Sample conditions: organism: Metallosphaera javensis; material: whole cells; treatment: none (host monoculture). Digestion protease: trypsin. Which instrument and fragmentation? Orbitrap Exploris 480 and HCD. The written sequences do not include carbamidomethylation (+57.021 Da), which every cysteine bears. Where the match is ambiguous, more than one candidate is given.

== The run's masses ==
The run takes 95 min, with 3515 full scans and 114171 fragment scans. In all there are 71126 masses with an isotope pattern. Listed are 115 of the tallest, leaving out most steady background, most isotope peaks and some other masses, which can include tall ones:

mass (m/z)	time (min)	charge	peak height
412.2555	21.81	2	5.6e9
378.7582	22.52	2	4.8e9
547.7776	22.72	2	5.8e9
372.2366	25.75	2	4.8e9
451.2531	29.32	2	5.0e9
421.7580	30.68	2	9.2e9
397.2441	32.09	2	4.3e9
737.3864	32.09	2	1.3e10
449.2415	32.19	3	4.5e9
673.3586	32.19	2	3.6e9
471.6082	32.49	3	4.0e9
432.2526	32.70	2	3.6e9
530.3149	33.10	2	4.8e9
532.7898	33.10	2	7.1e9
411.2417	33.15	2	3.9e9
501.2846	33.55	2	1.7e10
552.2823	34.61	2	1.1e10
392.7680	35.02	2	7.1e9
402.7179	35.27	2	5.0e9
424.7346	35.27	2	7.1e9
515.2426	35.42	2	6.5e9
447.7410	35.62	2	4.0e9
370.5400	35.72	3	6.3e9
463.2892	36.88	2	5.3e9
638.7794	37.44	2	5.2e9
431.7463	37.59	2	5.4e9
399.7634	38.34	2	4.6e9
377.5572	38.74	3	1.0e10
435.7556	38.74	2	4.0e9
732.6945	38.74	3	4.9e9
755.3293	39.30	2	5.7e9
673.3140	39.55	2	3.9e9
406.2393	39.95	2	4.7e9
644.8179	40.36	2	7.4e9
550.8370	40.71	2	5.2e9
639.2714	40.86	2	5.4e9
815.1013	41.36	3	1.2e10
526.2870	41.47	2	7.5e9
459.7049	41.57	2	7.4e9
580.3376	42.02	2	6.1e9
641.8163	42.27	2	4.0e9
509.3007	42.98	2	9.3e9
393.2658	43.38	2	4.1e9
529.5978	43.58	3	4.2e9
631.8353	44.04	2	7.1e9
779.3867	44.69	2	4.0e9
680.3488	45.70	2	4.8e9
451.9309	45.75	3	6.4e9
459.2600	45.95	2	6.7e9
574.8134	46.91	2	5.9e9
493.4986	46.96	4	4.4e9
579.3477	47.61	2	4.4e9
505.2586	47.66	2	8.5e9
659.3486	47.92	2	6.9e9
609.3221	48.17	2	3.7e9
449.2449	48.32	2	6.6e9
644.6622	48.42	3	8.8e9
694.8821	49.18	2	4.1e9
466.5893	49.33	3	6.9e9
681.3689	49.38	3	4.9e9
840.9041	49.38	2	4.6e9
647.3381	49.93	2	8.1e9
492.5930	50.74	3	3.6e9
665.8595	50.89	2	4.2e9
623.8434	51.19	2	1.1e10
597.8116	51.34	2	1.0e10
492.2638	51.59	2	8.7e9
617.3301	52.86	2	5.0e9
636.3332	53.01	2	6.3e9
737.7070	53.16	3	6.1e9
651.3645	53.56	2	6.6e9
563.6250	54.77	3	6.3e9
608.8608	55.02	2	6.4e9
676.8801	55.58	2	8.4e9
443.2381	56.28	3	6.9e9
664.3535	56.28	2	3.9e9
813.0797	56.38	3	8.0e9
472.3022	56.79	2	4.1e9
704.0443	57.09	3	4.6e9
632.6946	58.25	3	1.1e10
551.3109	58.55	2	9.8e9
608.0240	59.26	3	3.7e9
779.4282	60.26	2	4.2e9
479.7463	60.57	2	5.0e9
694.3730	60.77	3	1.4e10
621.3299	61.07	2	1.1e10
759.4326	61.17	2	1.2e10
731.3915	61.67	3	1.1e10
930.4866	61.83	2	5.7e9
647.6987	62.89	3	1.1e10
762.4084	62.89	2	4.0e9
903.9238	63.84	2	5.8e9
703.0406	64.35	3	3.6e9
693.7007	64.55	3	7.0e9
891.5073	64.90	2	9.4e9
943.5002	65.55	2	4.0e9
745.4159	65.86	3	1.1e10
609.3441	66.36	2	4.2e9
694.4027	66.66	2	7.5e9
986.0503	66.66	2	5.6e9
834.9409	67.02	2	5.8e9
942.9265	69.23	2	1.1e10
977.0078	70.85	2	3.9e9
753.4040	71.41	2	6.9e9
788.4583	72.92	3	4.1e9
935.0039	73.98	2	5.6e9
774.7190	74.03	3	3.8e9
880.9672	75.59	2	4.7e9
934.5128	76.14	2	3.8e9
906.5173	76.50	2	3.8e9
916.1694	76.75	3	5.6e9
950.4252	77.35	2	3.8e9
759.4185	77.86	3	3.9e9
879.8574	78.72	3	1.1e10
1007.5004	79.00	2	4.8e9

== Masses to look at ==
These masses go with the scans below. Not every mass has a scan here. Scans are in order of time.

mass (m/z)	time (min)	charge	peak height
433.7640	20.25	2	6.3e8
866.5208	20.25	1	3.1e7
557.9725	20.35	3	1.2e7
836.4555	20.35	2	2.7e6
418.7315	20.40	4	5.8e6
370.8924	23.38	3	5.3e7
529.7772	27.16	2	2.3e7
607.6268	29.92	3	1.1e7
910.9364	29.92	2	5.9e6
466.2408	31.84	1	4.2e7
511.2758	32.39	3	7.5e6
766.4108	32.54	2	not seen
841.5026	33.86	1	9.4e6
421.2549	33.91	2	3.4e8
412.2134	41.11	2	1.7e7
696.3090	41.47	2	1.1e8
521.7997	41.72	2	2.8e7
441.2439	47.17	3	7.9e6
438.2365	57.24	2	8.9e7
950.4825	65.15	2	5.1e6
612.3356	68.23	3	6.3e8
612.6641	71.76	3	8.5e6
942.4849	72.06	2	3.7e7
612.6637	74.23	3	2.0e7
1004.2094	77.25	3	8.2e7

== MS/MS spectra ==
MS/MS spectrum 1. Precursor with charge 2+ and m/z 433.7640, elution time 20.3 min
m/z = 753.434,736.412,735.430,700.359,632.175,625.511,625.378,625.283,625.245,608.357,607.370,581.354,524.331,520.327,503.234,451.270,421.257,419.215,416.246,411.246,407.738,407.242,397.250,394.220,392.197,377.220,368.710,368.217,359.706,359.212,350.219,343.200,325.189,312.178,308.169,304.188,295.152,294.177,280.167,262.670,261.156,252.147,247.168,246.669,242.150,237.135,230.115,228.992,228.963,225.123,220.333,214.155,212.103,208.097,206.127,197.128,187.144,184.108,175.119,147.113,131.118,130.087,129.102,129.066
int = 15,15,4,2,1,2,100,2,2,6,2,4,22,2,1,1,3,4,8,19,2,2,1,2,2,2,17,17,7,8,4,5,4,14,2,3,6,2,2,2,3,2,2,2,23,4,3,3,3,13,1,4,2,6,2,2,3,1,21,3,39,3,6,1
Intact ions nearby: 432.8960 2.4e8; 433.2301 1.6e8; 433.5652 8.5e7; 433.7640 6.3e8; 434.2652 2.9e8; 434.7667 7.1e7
Candidates: {"LQTIVHR": "very strong"}
Ion assignments: 175.12 = y1, 212.10 = int. QT-H2O, 214.16 = a2, 225.12 = b2-NH3, 230.12 = int. QT, 237.14 = int. VH, 242.15 = b2, 262.67 = y4²⁺, 295.15 = y2-NH3, 304.19 = y5-H2O²⁺, 312.18 = y2, 325.19 = b3-H2O, 343.20 = b3, 350.22 = int. IVH, 368.22 = y6-H2O²⁺, 368.71 = y6-NH3²⁺, 377.22 = y6²⁺, 394.22 = y3-NH3, 411.25 = y3, 451.27 = int. TIVH, 524.33 = y4, 607.37 = y5-H2O, 608.36 = y5-NH3, 625.38 = y5, 735.43 = y6-H2O, 736.41 = y6-NH3, 753.43 = y6

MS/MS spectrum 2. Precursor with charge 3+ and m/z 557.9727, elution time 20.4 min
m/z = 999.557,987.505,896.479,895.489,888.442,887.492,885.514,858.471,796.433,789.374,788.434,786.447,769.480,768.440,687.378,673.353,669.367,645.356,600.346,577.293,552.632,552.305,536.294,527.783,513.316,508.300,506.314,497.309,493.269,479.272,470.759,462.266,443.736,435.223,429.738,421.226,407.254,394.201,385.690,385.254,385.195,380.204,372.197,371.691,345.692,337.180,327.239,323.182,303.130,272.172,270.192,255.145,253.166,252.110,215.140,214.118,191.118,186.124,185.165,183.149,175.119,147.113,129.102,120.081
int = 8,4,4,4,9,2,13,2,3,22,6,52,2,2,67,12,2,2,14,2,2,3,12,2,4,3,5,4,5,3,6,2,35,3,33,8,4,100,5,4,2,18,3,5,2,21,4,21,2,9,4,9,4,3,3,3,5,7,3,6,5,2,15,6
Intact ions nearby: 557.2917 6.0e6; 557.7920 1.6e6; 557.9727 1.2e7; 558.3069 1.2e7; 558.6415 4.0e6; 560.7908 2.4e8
Candidates: {"LRHEHNVVSSQIPR": "very strong"}
Ion assignments: 175.12 = y1, 186.12 = int. NV-CO, 214.12 = int. NV, 252.11 = int. HN, 253.17 = b2-NH3, 255.15 = y2-NH3, 270.19 = b2, 272.17 = y2, 303.13 = int. SSQ, 337.18 = b5²⁺, 385.20 = b6-H2O²⁺, 385.25 = y3, 385.69 = b6-NH3²⁺, 394.20 = b6²⁺, 407.25 = b3, 435.22 = b7-NH3²⁺, 443.74 = b7²⁺, 493.27 = b8²⁺, 508.30 = a4, 513.32 = y4, 527.78 = b9-H2O²⁺, 536.29 = b4, 600.35 = y5, 645.36 = a5, 669.37 = y6-H2O, 673.35 = b5, 687.38 = y6, 768.44 = y7-H2O, 786.45 = y7, 885.51 = y8, 999.56 = y9

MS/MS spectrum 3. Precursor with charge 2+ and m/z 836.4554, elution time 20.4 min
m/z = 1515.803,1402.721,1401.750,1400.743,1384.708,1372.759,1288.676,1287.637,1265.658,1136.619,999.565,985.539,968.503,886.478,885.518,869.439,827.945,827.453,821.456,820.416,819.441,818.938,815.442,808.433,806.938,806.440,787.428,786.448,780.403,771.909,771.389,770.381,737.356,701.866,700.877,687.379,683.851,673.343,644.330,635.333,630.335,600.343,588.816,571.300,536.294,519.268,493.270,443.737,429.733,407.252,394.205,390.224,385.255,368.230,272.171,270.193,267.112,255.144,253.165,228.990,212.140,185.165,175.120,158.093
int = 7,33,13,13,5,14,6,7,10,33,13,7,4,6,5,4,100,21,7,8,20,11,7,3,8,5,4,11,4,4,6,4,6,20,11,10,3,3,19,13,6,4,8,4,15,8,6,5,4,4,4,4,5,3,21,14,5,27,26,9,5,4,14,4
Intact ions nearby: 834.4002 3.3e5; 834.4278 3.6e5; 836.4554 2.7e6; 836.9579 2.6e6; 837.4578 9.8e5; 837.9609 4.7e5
The same neutral mass as scan 2, in a different charge state and at about the same time. The peaks in common include that scan's y1, y2, y3, y5, y6, y7, y8 and y9.
Candidates: {"LRHEHNVVSSQIPR": "very strong"}
Ion assignments: 158.09 = y1-NH3, 175.12 = y1, 253.17 = b2-NH3, 255.14 = y2-NH3, 267.11 = int. HE, 270.19 = b2, 272.17 = y2, 368.23 = y3-NH3, 385.26 = y3, 390.22 = b3-NH3, 407.25 = b3, 443.74 = b7²⁺, 493.27 = b8²⁺, 519.27 = b4-NH3, 536.29 = b4, 571.30 = b10-H2O²⁺, 600.34 = y5, 635.33 = b11-H2O²⁺, 644.33 = b11²⁺, 687.38 = y6, 700.88 = b12²⁺, 701.87 = y12²⁺, 770.38 = b6-NH3, 786.45 = y7, 827.45 = precursor-H2O²⁺, 827.95 = precursor-NH3²⁺, 869.44 = b7-NH3, 885.52 = y8, 886.48 = b7, 968.50 = b8-NH3, 985.54 = b8, 999.57 = y9, 1136.62 = y10, 1265.66 = y11, 1384.71 = y12-H2O, 1400.74 = b12, 1401.75 = b12 isotope, 1402.72 = y12

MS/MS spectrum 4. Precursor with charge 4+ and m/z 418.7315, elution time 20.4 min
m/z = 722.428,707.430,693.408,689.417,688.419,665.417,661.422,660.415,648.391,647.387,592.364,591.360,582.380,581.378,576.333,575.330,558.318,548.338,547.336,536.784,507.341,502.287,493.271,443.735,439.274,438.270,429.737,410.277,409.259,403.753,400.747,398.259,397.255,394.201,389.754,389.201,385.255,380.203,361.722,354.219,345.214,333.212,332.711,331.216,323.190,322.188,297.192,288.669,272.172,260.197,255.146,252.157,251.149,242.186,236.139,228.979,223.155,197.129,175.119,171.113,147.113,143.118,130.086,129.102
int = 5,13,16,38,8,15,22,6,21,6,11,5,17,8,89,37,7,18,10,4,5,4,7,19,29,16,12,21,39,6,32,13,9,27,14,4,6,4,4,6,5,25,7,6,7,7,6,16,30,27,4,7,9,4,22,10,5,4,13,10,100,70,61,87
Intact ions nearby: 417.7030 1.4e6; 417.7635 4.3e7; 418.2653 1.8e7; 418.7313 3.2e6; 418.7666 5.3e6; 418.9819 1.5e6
Same neutral mass as scan 2, at another charge and at about the same time. Shared peaks include scan 2's b6²⁺, b7²⁺, b8²⁺, y1, y2 and y3.
Candidates: {"LRHEHNVVSSQIPR": "strong"}
Ion assignments: 175.12 = y1, 255.15 = y2-NH3, 272.17 = y2, 385.26 = y3, 394.20 = b6²⁺, 443.74 = b7²⁺, 493.27 = b8²⁺, 536.78 = b9²⁺

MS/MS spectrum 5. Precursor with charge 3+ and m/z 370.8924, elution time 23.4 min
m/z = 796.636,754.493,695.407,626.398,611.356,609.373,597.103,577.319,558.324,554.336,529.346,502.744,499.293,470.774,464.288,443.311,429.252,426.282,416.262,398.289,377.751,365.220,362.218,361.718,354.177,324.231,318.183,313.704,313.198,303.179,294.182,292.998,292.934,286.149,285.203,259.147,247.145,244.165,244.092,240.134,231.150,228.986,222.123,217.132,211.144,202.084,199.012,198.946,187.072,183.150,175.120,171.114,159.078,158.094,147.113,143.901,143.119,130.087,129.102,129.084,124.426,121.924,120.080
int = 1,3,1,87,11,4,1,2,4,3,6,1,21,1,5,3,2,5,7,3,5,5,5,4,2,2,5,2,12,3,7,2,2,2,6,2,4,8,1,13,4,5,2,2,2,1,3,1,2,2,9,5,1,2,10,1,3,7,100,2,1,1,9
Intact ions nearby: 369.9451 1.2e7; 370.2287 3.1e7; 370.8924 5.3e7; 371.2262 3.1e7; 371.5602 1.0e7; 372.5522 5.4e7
Candidates: {"LGGEKPILQR": "very strong"}
Ion assignments: 143.12 = a2, 158.09 = y1-NH3, 171.11 = b2, 175.12 = y1, 244.09 = int. GGE, 286.15 = y2-NH3, 303.18 = y2, 313.70 = y5²⁺, 324.23 = int. PIL, 365.22 = precursor-NH3³⁺, 377.75 = y6²⁺, 416.26 = y3, 499.29 = y9²⁺, 529.35 = y4, 609.37 = y5-NH3, 626.40 = y5, 695.41 = b7, 754.49 = y6

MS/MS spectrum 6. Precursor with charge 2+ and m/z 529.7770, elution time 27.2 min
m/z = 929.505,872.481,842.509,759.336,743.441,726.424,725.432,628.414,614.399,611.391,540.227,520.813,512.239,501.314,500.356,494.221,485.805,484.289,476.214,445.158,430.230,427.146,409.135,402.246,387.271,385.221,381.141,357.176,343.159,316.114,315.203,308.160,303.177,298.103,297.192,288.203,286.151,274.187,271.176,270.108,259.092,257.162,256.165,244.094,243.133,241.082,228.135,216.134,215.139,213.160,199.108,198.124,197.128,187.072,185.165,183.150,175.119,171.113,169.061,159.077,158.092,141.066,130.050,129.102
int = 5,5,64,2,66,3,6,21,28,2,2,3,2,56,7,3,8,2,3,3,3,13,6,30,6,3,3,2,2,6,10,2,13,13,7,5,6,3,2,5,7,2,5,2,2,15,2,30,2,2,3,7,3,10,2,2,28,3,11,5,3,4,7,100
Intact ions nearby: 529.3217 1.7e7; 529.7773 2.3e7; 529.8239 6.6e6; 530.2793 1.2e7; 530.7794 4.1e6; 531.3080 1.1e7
Candidates: {"EGEEIVVQR": "weak", "EGEEVIVQR": "very weak"}
Ion assignments for the first candidate: 158.09 = y1-NH3, 159.08 = a2, 169.06 = b2-H2O, 175.12 = y1, 185.17 = int. IV-CO, 187.07 = b2, 213.16 = int. IV, 215.14 = int. EI-CO, 228.14 = int. VQ, 241.08 = int. EE-H2O, 243.13 = int. EI, 259.09 = int. EE, 286.15 = y2-NH3, 298.10 = b3-H2O, 303.18 = y2, 316.11 = b3, 385.22 = y3-NH3, 402.25 = y3, 427.15 = b4-H2O, 445.16 = b4, 484.29 = y4-NH3, 501.31 = y4, 540.23 = b5-H2O, 614.40 = y5, 725.43 = y6-H2O, 743.44 = y6, 872.48 = y7, 929.51 = y8
Further peaks fit a co-eluting peptide: SKVDQIVIR (2+), giving 216.13 = b2, 288.20 = y2, 315.20 = b3, 387.27 = y3, 430.23 = b4, 500.36 = y4, 628.41 = y5, 842.51 = y7

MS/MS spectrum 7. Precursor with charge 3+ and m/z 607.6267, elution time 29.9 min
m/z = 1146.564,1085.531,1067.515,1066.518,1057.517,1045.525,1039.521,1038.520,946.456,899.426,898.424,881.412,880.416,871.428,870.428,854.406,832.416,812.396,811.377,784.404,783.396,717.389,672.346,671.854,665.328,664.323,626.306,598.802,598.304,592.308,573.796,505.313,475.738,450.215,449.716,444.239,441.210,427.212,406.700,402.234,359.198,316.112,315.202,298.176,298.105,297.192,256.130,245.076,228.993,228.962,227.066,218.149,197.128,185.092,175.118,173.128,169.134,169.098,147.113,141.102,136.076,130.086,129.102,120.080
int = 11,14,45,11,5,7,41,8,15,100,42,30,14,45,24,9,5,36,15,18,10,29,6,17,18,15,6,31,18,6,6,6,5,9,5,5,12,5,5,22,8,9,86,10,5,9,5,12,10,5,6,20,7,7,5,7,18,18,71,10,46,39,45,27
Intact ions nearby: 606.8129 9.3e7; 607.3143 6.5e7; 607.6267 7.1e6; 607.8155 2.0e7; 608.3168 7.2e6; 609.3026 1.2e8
Candidates: {"EDAYPVTVNDPDTTKR": "very strong"}
Ion assignments: 136.08 = immonium Y, 175.12 = y1, 227.07 = b2-H2O, 245.08 = b2, 298.11 = b3-H2O, 316.11 = b3, 359.20 = y6²⁺, 505.31 = y4, 573.80 = y10²⁺, 671.85 = y12²⁺, 717.39 = y6, 832.42 = y7, 946.46 = y8, 1045.53 = y9, 1146.56 = y10
Further peaks fit a co-eluting peptide: RMGVYGFSPAK (2+), giving 147.11 = y1, 218.15 = y2, 315.20 = y3, 402.23 = y4, 444.24 = b4, 664.32 = b6, 898.42 = b8, 1066.52 = b10

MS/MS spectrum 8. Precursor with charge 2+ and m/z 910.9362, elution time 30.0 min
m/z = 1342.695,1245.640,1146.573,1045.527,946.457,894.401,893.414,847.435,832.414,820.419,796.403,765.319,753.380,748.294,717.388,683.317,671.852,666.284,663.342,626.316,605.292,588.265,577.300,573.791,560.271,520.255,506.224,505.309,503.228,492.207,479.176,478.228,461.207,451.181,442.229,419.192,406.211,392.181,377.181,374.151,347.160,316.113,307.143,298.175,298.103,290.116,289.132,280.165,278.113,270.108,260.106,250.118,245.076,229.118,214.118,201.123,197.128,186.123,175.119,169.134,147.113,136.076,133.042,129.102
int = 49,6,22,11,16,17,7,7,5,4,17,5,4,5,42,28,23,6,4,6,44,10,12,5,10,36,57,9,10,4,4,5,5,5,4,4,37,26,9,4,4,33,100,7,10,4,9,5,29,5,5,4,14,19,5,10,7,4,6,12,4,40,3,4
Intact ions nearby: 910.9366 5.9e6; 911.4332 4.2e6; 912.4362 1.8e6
Same neutral mass as scan 7, at another charge and at about the same time. Recurring here: scan 7's y4, y6, y7, y8, y9, y10, y10²⁺ and y12²⁺.
Candidates: {"EDAYPVTVNDPDTTKR": "very strong"}
Ion assignments: 136.08 = immonium Y, 175.12 = y1, 245.08 = b2, 280.17 = int. PVT-H2O, 298.10 = b3-H2O, 298.18 = int. PVT, 316.11 = b3, 451.18 = a4, 479.18 = b4, 505.31 = y4, 573.79 = y10²⁺, 626.32 = int. PVTVND, 663.34 = y12-NH3²⁺, 671.85 = y12²⁺, 717.39 = y6, 753.38 = y13²⁺, 832.41 = y7, 946.46 = y8, 1045.53 = y9, 1146.57 = y10, 1245.64 = y11, 1342.70 = y12

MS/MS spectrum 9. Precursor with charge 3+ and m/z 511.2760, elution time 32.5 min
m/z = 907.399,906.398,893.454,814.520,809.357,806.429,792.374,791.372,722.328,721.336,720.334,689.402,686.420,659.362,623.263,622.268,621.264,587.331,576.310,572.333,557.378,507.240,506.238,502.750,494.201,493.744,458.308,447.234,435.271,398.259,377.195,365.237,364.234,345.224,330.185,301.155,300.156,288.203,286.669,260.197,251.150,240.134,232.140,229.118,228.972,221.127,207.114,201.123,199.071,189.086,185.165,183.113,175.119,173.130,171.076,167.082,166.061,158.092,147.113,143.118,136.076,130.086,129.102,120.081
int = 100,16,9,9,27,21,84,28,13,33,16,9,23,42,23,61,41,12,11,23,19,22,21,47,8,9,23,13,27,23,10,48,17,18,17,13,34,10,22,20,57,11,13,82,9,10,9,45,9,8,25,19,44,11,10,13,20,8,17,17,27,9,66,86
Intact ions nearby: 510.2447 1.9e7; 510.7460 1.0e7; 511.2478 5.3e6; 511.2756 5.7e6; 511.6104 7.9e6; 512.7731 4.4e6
Candidates: {"QMVTEEKEVIIGR": "strong"}
Ion assignments: 158.09 = y1-NH3, 175.12 = y1, 232.14 = y2, 345.22 = y3, 458.31 = y4, 557.38 = y5, 587.33 = y10²⁺, 686.42 = y6, 814.52 = y7

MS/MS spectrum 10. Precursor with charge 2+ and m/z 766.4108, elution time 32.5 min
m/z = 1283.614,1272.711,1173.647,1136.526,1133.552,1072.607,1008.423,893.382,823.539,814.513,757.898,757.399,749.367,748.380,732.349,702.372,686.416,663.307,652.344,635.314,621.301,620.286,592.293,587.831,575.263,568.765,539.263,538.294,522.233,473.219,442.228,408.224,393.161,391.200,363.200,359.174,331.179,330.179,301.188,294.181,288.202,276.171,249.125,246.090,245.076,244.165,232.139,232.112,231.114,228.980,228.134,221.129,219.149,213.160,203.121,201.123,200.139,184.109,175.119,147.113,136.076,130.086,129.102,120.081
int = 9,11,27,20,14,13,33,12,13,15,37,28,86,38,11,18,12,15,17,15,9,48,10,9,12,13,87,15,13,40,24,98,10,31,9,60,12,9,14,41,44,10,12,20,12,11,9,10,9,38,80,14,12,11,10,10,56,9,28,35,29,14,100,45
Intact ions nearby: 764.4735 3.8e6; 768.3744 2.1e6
Same neutral mass as scan 9, at another charge and at about the same time. The peaks in common include that scan's y1, y2, y6 and y7.
Candidates: {"QMVTEEKEVIIGR": "very strong"}
Ion assignments: 175.12 = y1, 232.11 = a2, 232.14 = y2, 331.18 = a3, 359.17 = b3, 686.42 = y6, 702.37 = y12²⁺, 757.40 = precursor-H2O²⁺, 757.90 = precursor-NH3²⁺, 814.51 = y7, 1072.61 = y9, 1173.65 = y10, 1272.71 = y11

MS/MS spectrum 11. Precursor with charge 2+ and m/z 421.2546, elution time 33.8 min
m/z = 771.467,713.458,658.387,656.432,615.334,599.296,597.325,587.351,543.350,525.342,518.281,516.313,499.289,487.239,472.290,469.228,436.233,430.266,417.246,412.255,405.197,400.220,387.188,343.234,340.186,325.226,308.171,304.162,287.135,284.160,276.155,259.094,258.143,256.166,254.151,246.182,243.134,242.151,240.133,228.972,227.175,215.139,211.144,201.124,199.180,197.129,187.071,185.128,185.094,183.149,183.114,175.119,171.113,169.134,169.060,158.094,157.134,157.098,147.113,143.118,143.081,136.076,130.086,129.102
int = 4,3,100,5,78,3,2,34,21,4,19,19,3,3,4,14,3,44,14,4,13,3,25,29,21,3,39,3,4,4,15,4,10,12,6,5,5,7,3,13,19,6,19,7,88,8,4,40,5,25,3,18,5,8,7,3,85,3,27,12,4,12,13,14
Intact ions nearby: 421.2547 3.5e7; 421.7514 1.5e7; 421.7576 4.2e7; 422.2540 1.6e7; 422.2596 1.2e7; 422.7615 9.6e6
Candidates: {"LLPLEEK": "very strong"}
Ion assignments: 129.10 = y1-H2O, 130.09 = y1-NH3, 147.11 = y1, 199.18 = a2, 227.18 = b2, 258.14 = y2-H2O, 276.16 = y2, 308.17 = y5²⁺, 340.19 = int. PLE, 387.19 = y3-H2O, 405.20 = y3, 469.23 = int. PLEE, 518.28 = y4, 597.33 = y5-H2O, 615.33 = y5

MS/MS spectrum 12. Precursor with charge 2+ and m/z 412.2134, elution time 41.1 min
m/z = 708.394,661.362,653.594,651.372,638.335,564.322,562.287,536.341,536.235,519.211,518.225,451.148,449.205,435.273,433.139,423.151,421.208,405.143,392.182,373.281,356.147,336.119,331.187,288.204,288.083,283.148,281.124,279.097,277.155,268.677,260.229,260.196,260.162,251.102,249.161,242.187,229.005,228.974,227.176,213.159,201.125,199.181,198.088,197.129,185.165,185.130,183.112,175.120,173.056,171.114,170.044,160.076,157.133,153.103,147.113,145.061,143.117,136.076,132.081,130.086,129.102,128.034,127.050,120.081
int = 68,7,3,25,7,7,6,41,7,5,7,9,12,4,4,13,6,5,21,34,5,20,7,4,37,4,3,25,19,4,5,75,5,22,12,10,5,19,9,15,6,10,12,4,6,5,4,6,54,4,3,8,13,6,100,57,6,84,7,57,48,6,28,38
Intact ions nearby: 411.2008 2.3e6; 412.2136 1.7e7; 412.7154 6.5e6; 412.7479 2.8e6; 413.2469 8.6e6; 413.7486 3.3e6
Candidates: {"DGDYLLK": "very strong"}
Ion assignments: 129.10 = y1-H2O, 130.09 = y1-NH3, 136.08 = immonium Y, 145.06 = a2, 147.11 = y1, 173.06 = b2, 199.18 = int. LL-CO, 227.18 = int. LL, 242.19 = y2-H2O, 249.16 = int. YL-CO, 251.10 = int. DY-CO, 260.16 = y4-NH3²⁺, 260.20 = y2, 268.68 = y4²⁺, 277.16 = int. YL, 279.10 = int. DY, 288.08 = b3, 336.12 = int. GDY, 373.28 = y3, 392.18 = int. DYL, 423.15 = a4, 433.14 = b4-H2O, 449.21 = int. GDYL, 451.15 = b4, 536.34 = y4, 651.37 = y5, 708.39 = y6

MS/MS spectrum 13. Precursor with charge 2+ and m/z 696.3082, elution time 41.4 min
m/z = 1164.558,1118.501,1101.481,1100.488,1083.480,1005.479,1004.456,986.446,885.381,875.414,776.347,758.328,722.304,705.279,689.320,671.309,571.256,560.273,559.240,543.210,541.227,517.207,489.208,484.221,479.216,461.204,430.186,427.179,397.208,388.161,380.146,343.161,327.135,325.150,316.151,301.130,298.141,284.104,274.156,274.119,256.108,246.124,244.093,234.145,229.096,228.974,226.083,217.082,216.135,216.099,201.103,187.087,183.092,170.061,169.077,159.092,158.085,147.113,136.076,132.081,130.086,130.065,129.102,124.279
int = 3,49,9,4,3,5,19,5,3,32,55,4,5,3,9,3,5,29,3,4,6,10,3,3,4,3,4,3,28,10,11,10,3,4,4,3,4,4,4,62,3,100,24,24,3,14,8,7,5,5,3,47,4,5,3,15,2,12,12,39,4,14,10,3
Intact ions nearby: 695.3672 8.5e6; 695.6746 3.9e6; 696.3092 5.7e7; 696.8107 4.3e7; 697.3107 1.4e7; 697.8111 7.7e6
Candidates: {"SWNEVSEYYSK": "very strong"}
Ion assignments: 129.10 = y1-H2O, 130.09 = y1-NH3, 136.08 = immonium Y, 147.11 = y1, 159.09 = immonium W, 216.10 = int. NE-CO, 216.14 = y2-H2O, 217.08 = int. SE, 226.08 = int. NE-H2O, 234.15 = y2, 244.09 = int. NE, 246.12 = a2, 256.11 = b2-H2O, 274.12 = b2, 298.14 = int. EVS-H2O, 301.13 = int. WN, 316.15 = int. EVS, 325.15 = int. NEV-H2O, 327.14 = int. YY, 343.16 = int. NEV, 380.15 = int. SEY, 388.16 = b3, 397.21 = y3, 479.22 = int. VSEY, 489.21 = a4, 517.21 = b4, 543.21 = int. SEYY, 560.27 = y4, 671.31 = y5-H2O, 689.32 = y5, 776.35 = y6, 875.41 = y7, 986.45 = y8-H2O, 1004.46 = y8, 1100.49 = y9-H2O, 1101.48 = y9-NH3, 1118.50 = y9

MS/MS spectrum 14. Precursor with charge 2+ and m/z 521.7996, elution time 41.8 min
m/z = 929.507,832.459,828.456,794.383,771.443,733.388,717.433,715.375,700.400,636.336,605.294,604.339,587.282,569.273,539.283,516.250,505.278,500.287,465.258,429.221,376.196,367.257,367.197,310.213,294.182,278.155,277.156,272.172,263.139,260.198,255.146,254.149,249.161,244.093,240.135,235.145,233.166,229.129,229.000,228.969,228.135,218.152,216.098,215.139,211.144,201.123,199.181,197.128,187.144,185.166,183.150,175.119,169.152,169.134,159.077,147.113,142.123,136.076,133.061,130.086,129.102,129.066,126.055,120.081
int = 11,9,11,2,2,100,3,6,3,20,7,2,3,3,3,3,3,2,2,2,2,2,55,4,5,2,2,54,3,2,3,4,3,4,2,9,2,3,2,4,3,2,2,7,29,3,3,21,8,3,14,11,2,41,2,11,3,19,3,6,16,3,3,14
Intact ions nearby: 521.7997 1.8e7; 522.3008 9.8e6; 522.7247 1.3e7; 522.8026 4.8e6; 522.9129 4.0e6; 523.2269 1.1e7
Candidates: {"IPVPPSFSAK": "very strong"}
Ion assignments: 120.08 = immonium F, 129.10 = y1-H2O, 130.09 = y1-NH3, 147.11 = y1, 159.08 = int. SA, 169.13 = int. PV-CO, 183.15 = a2, 197.13 = int. PV, 201.12 = y2-NH3, 211.14 = b2, 218.15 = y2, 294.18 = int. PVP, 310.21 = b3, 367.20 = y7²⁺, 465.26 = y9²⁺, 539.28 = y5, 587.28 = int. PPSFSA, 636.34 = y6, 715.38 = y7-H2O, 733.39 = y7, 832.46 = y8, 929.51 = y9

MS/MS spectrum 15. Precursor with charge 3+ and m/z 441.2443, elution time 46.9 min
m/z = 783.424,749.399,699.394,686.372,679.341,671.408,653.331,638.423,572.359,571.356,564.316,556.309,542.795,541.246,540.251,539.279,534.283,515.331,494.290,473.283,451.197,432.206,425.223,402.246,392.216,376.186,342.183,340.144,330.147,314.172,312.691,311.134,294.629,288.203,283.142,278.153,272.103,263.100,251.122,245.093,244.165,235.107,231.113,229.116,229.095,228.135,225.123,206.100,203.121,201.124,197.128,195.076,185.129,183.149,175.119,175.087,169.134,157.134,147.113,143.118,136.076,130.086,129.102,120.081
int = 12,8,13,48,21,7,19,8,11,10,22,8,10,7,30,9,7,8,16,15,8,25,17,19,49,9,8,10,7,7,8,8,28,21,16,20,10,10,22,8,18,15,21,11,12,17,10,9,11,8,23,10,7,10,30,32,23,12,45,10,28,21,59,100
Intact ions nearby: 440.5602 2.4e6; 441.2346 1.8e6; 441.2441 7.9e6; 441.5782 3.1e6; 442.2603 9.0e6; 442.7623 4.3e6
Candidates: not identified

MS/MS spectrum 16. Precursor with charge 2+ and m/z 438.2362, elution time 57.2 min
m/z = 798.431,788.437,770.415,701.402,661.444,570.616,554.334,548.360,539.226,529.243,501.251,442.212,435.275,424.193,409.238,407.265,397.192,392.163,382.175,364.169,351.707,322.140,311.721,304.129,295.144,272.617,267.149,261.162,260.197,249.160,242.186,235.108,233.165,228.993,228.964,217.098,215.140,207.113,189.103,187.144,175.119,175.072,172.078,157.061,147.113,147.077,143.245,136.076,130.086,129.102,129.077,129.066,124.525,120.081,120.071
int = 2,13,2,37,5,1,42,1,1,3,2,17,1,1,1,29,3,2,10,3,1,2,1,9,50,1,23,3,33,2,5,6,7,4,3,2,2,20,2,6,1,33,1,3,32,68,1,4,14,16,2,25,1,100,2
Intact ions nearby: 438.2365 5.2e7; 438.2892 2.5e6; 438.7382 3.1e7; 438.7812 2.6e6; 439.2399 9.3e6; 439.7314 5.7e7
Candidates: {"SSFFFLK": "very strong"}
Ion assignments: 120.08 = immonium F, 129.10 = y1-H2O, 130.09 = y1-NH3, 147.08 = a2, 147.11 = y1, 157.06 = b2-H2O, 175.07 = b2, 207.11 = int. SF-CO, 217.10 = int. SF-H2O, 233.17 = int. FL-CO, 235.11 = int. SF, 242.19 = y2-H2O, 260.20 = y2, 261.16 = int. FL, 267.15 = int. FF-CO, 295.14 = int. FF, 304.13 = b3-H2O, 322.14 = b3, 364.17 = int. SFF-H2O, 382.18 = int. SFF, 407.27 = y3, 442.21 = int. FFF, 529.24 = int. SFFF, 554.33 = y4, 701.40 = y5, 788.44 = y6

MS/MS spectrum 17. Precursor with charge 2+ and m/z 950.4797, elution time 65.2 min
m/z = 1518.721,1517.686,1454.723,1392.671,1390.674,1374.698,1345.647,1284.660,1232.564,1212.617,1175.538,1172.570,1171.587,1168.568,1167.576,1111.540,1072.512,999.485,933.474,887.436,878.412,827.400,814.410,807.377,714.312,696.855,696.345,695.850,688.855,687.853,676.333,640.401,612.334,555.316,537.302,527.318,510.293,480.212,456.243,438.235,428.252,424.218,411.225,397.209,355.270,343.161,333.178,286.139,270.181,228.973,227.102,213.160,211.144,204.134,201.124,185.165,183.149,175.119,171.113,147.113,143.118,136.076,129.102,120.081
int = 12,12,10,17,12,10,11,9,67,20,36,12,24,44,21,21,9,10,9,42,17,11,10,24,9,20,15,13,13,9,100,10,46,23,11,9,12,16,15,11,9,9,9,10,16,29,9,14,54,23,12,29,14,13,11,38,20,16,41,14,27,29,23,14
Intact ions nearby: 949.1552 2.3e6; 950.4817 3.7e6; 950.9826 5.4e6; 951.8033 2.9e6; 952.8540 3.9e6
Candidates: {"VLGLGDIGPEAAMPVM[+15.9949]EGK": "very strong"}
Ion assignments: 129.10 = y1-H2O, 147.11 = y1, 185.17 = a2, 204.13 = y2, 213.16 = b2, 270.18 = b3, 286.14 = int. LGD, 333.18 = y3, 343.16 = int. GLGD, 397.21 = int. IGPE, 480.21 = y4, 527.32 = a6, 537.30 = b6-H2O, 555.32 = b6, 612.33 = y6-CH4SO, 676.33 = y6, 807.38 = y7, 814.41 = y8-CH4SO, 878.41 = y8, 1111.54 = y11-CH4SO, 1168.57 = y12-CH4SO, 1175.54 = y11, 1232.56 = y12, 1345.65 = y13, 1517.69 = y15

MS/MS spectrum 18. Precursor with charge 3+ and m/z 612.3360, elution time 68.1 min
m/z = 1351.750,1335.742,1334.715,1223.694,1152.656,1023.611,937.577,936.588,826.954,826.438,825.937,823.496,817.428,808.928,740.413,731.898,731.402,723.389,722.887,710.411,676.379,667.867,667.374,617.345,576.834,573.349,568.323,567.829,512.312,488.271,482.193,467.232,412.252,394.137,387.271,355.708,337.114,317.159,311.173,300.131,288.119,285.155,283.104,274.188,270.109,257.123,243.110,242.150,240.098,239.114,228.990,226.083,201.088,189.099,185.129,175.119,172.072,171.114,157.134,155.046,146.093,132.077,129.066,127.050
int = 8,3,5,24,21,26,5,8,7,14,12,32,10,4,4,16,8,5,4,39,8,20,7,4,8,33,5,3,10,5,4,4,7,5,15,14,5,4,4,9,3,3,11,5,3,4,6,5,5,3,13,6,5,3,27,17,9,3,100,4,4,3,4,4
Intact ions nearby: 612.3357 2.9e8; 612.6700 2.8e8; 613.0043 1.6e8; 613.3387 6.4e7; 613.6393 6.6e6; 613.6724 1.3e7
Candidates: {"ALGNQQAESILHWLVR": "very strong"}
Ion assignments: 157.13 = a2, 171.11 = int. LG, 172.07 = int. GN, 175.12 = y1, 185.13 = b2, 201.09 = int. AE, 242.15 = b3, 243.11 = int. NQ, 257.12 = int. QQ, 270.11 = int. AES-H2O, 274.19 = y2, 285.16 = int. LGN, 288.12 = int. AES, 300.13 = int. GNQ, 355.71 = y5²⁺, 387.27 = y3, 412.25 = y6²⁺, 512.31 = y8²⁺, 567.83 = y9-H2O²⁺, 568.32 = y9-NH3²⁺, 573.35 = y4, 576.83 = y9²⁺, 667.37 = y11-H2O²⁺, 667.87 = y11-NH3²⁺, 676.38 = y11²⁺, 710.41 = y5, 731.40 = y12-H2O²⁺, 731.90 = y12-NH3²⁺, 740.41 = y12²⁺, 817.43 = y14-NH3²⁺, 823.50 = y6, 825.94 = y14²⁺, 826.44 = y14²⁺ isotope, 936.59 = y7, 1023.61 = y8, 1152.66 = y9, 1223.69 = y10, 1334.72 = y11-NH3, 1351.75 = y11

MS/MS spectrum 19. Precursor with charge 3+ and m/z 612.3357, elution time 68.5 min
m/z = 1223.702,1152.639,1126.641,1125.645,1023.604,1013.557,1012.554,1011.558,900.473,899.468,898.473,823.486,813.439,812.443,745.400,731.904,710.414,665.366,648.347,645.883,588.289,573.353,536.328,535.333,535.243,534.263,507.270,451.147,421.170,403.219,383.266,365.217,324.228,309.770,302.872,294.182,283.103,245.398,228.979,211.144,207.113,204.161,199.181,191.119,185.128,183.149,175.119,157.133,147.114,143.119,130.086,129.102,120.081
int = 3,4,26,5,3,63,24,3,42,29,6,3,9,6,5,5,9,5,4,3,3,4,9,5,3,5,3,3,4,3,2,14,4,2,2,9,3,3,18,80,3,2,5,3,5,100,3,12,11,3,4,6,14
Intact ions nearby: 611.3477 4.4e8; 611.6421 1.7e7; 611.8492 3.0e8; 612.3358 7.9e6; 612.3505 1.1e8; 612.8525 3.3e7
Same precursor as scan 18 and at about the same time. Shared peaks include scan 18's b2, y1, y4, y5, y6, y8, y9 and y10.
Candidates: {"ALGNQQAESILHWLVR": "strong"}
Ion assignments: 157.13 = a2, 175.12 = y1, 185.13 = b2, 573.35 = y4, 710.41 = y5, 731.90 = y12-NH3²⁺, 823.49 = y6, 1023.60 = y8, 1152.64 = y9, 1223.70 = y10

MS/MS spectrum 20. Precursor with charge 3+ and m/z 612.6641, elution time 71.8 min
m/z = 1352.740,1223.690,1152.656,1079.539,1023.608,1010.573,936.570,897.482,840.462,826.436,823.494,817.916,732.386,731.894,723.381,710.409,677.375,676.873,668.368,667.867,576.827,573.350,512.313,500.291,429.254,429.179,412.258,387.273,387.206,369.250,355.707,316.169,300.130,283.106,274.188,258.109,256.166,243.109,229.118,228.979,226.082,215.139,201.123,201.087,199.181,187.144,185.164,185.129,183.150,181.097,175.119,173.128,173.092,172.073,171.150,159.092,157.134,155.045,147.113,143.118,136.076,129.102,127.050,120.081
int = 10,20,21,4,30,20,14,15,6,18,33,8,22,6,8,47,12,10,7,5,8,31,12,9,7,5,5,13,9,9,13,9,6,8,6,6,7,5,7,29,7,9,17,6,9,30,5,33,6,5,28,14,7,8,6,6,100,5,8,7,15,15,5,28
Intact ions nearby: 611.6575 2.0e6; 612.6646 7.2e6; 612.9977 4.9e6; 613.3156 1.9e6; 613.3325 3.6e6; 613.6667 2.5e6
Compared with scan 18, the neutral mass is about 0.98 Da heavier. Shared peaks include that scan's y6, y6²⁺, y7, y8, y8²⁺, y9, y9²⁺ and y10. Moved by the same mass, divided by the ion's charge: scan 18's y11 to 1352.74, y11²⁺ to 676.87, y14²⁺ to 826.44.
Candidates: {"ALGNQQ[+0.9840]AESILHWLVR": "moderate", "ALGN[+0.9840]QQAESILHWLVR": "very weak", "ALGNQ[+0.9840]QAESILHWLVR": "very weak"}
Ion assignments for the first candidate: 157.13 = a2, 159.09 = immonium W, 172.07 = int. GN, 173.09 = int. Q[+0.9840]A-CO, 173.13 = int. SI-CO, 175.12 = y1, 185.13 = b2, 201.09 = int. Q[+0.9840]A, 201.12 = int. SI, 243.11 = int. NQ, 258.11 = int. QQ[+0.9840], 274.19 = y2, 300.13 = int. GNQ, 355.71 = y5²⁺, 387.27 = y3, 412.26 = y6²⁺, 512.31 = y8²⁺, 573.35 = y4, 576.83 = y9²⁺, 667.87 = y11-H2O²⁺, 668.37 = y11-NH3²⁺, 676.87 = y11²⁺, 677.38 = y11²⁺ isotope, 710.41 = y5, 731.89 = y12-H2O²⁺, 732.39 = y12-NH3²⁺, 817.92 = y14-NH3²⁺, 823.49 = y6, 826.44 = y14²⁺, 936.57 = y7, 1023.61 = y8, 1152.66 = y9, 1223.69 = y10, 1352.74 = y11

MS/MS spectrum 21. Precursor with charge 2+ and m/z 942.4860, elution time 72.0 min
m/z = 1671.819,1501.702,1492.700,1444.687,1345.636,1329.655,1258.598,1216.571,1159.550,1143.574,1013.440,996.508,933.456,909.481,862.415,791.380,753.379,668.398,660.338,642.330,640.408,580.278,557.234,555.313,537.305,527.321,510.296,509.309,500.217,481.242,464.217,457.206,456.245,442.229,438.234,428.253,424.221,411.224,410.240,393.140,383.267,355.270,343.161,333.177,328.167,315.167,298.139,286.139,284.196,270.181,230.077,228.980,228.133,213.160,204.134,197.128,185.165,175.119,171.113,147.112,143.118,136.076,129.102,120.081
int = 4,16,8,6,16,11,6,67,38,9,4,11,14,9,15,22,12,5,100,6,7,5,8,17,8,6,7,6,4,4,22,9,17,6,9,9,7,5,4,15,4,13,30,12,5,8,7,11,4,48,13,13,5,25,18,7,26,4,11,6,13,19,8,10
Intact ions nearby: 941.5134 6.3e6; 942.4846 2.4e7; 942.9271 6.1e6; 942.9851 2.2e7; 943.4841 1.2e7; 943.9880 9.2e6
Against scan 17, this peptide measures about 15.99 Da lighter. Recurring here: scan 17's b2, b3, b6, y1, y2 and y3. Shifted by that mass: that scan's y4 to 464.22, y6 to 660.34, y7 to 791.38, y8 to 862.42, y11 to 1159.55.
Candidates: {"VLGLGDIGPEAAMPVMEGK": "very strong"}
Ion assignments: 129.10 = y1-H2O, 143.12 = int. LG-CO, 147.11 = y1, 171.11 = int. LG, 185.17 = a2, 197.13 = int. PV, 204.13 = y2, 213.16 = b2, 228.13 = int. GLG, 270.18 = b3, 284.20 = int. LGL, 286.14 = int. LGD, 298.14 = int. PEA, 315.17 = y3-H2O, 328.17 = int. MPV, 333.18 = y3, 343.16 = int. GLGD, 355.27 = a4, 383.27 = b4, 464.22 = y4, 500.22 = int. PEAAM, 527.32 = a6, 537.31 = b6-H2O, 555.31 = b6, 580.28 = y11²⁺, 642.33 = y6-H2O, 660.34 = y6, 668.40 = b7, 791.38 = y7, 862.42 = y8, 933.46 = y9, 1159.55 = y11, 1216.57 = y12, 1329.66 = y13, 1444.69 = y14, 1501.70 = y15, 1671.82 = y17

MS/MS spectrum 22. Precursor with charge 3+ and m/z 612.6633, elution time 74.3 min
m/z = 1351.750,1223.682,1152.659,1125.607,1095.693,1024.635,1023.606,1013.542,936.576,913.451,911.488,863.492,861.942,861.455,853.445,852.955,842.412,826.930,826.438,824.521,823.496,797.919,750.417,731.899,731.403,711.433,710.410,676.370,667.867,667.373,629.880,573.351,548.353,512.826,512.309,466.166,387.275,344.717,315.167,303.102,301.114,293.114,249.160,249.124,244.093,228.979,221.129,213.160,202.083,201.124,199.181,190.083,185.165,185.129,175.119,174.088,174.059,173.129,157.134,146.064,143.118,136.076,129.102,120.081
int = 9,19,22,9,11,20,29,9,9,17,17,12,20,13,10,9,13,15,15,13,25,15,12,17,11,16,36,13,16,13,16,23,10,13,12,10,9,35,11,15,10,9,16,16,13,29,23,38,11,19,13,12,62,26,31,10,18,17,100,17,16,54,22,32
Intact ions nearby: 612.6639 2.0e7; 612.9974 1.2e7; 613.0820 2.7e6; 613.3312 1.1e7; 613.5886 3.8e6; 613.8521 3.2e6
Compared with scan 18, the neutral mass is about 0.98 Da heavier. The peaks in common include that scan's y6, y7, y8, y8²⁺, y9, y10, y11 and y11²⁺. Moved by the same mass, divided by the ion's charge: scan 18's y14²⁺ to 826.44.
Candidates: {"ALGN[+0.9840]QQAESILHWLVR": "weak", "ALGNQ[+0.9840]QAESILHWLVR": "very weak"}
Ion assignments for the first candidate: 157.13 = a2, 175.12 = y1, 185.13 = b2, 301.11 = int. GN[+0.9840]Q, 387.28 = y3, 512.31 = y8²⁺, 573.35 = y4, 667.37 = y11-H2O²⁺, 667.87 = y11-NH3²⁺, 676.37 = y11²⁺, 710.41 = y5, 731.40 = y12-H2O²⁺, 731.90 = y12-NH3²⁺, 797.92 = y13²⁺, 823.50 = y6, 826.44 = y14²⁺, 936.58 = y7, 1023.61 = y8, 1152.66 = y9, 1223.68 = y10, 1351.75 = y11

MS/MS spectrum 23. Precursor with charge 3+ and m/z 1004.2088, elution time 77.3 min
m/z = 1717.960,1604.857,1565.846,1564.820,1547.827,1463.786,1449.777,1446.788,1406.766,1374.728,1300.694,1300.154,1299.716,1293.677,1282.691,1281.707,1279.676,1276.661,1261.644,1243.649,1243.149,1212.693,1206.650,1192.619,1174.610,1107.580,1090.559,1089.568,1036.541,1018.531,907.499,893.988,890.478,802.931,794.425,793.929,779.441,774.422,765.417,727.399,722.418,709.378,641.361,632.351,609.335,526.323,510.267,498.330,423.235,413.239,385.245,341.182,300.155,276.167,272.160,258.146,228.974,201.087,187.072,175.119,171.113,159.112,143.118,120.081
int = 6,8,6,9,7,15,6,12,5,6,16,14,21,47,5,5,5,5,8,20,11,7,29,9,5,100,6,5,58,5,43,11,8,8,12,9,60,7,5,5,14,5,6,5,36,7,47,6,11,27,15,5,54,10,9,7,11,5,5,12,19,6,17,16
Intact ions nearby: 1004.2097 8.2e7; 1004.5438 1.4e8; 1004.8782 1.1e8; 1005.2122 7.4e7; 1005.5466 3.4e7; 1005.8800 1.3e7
Candidates: {"IGEILSNLEK[+14.0157]TSFTGLSVAEQGIVSFTR": "moderate", "IGEILSNLE[+14.0157]KTSFTGLSVAEQGIVSFTR": "very weak"}
Ion assignments for the first candidate: 120.08 = immonium F, 143.12 = a2, 171.11 = b2, 175.12 = y1, 187.07 = int. GE, 201.09 = int. AE, 258.15 = int. GLS, 272.16 = a3, 276.17 = y2, 300.16 = b3, 385.25 = a4, 413.24 = b4, 423.24 = y3, 498.33 = a5, 510.27 = y4, 526.32 = b5, 609.34 = y5, 641.36 = b12-H2O²⁺, 722.42 = y6, 727.40 = b7, 765.42 = b14-H2O²⁺, 774.42 = b14²⁺, 779.44 = y7, 793.93 = b15-H2O²⁺, 794.43 = b15-H2O²⁺ isotope, 802.93 = b15²⁺, 890.48 = y8-NH3, 893.99 = b17-H2O²⁺, 907.50 = y8, 1018.53 = y9-H2O, 1036.54 = y9, 1089.57 = y10-H2O, 1090.56 = y10-NH3, 1107.58 = y10, 1206.65 = y11, 1212.69 = b11, 1243.15 = y23²⁺, 1243.65 = y23²⁺ isotope, 1276.66 = y12-NH3, 1281.71 = b12-H2O, 1282.69 = b12-NH3, 1293.68 = y12, 1299.72 = b12, 1406.77 = y13, 1446.79 = b13, 1463.79 = y14, 1547.83 = b14, 1564.82 = y15, 1604.86 = b15

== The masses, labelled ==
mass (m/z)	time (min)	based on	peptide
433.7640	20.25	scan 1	LQTIVHR
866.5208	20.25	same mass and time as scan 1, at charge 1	LQTIVHR
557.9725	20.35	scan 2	LRHEHNVVSSQIPR
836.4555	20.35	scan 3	LRHEHNVVSSQIPR
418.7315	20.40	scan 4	LRHEHNVVSSQIPR
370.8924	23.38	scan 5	LGGEKPILQR
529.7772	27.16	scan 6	EGEEIVVQR (uncertain)
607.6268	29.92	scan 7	EDAYPVTVNDPDTTKR
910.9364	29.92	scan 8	EDAYPVTVNDPDTTKR
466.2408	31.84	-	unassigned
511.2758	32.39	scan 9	QMVTEEKEVIIGR
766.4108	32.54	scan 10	QMVTEEKEVIIGR
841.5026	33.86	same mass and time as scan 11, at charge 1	LLPLEEK
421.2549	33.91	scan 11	LLPLEEK
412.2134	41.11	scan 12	DGDYLLK
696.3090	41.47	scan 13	SWNEVSEYYSK
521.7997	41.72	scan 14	IPVPPSFSAK
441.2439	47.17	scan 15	unassigned
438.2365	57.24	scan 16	SSFFFLK
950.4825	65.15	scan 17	VLGLGDIGPEAAMPVM[+15.9949]EGK
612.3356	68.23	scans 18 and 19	ALGNQQAESILHWLVR
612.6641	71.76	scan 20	ALGNQQ[+0.9840]AESILHWLVR (site uncertain)
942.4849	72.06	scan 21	VLGLGDIGPEAAMPVMEGK
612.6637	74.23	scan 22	ALGN[+0.9840]QQAESILHWLVR (site uncertain)
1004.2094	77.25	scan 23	IGEILSNLEK[+14.0157]TSFTGLSVAEQGIVSFTR (site uncertain)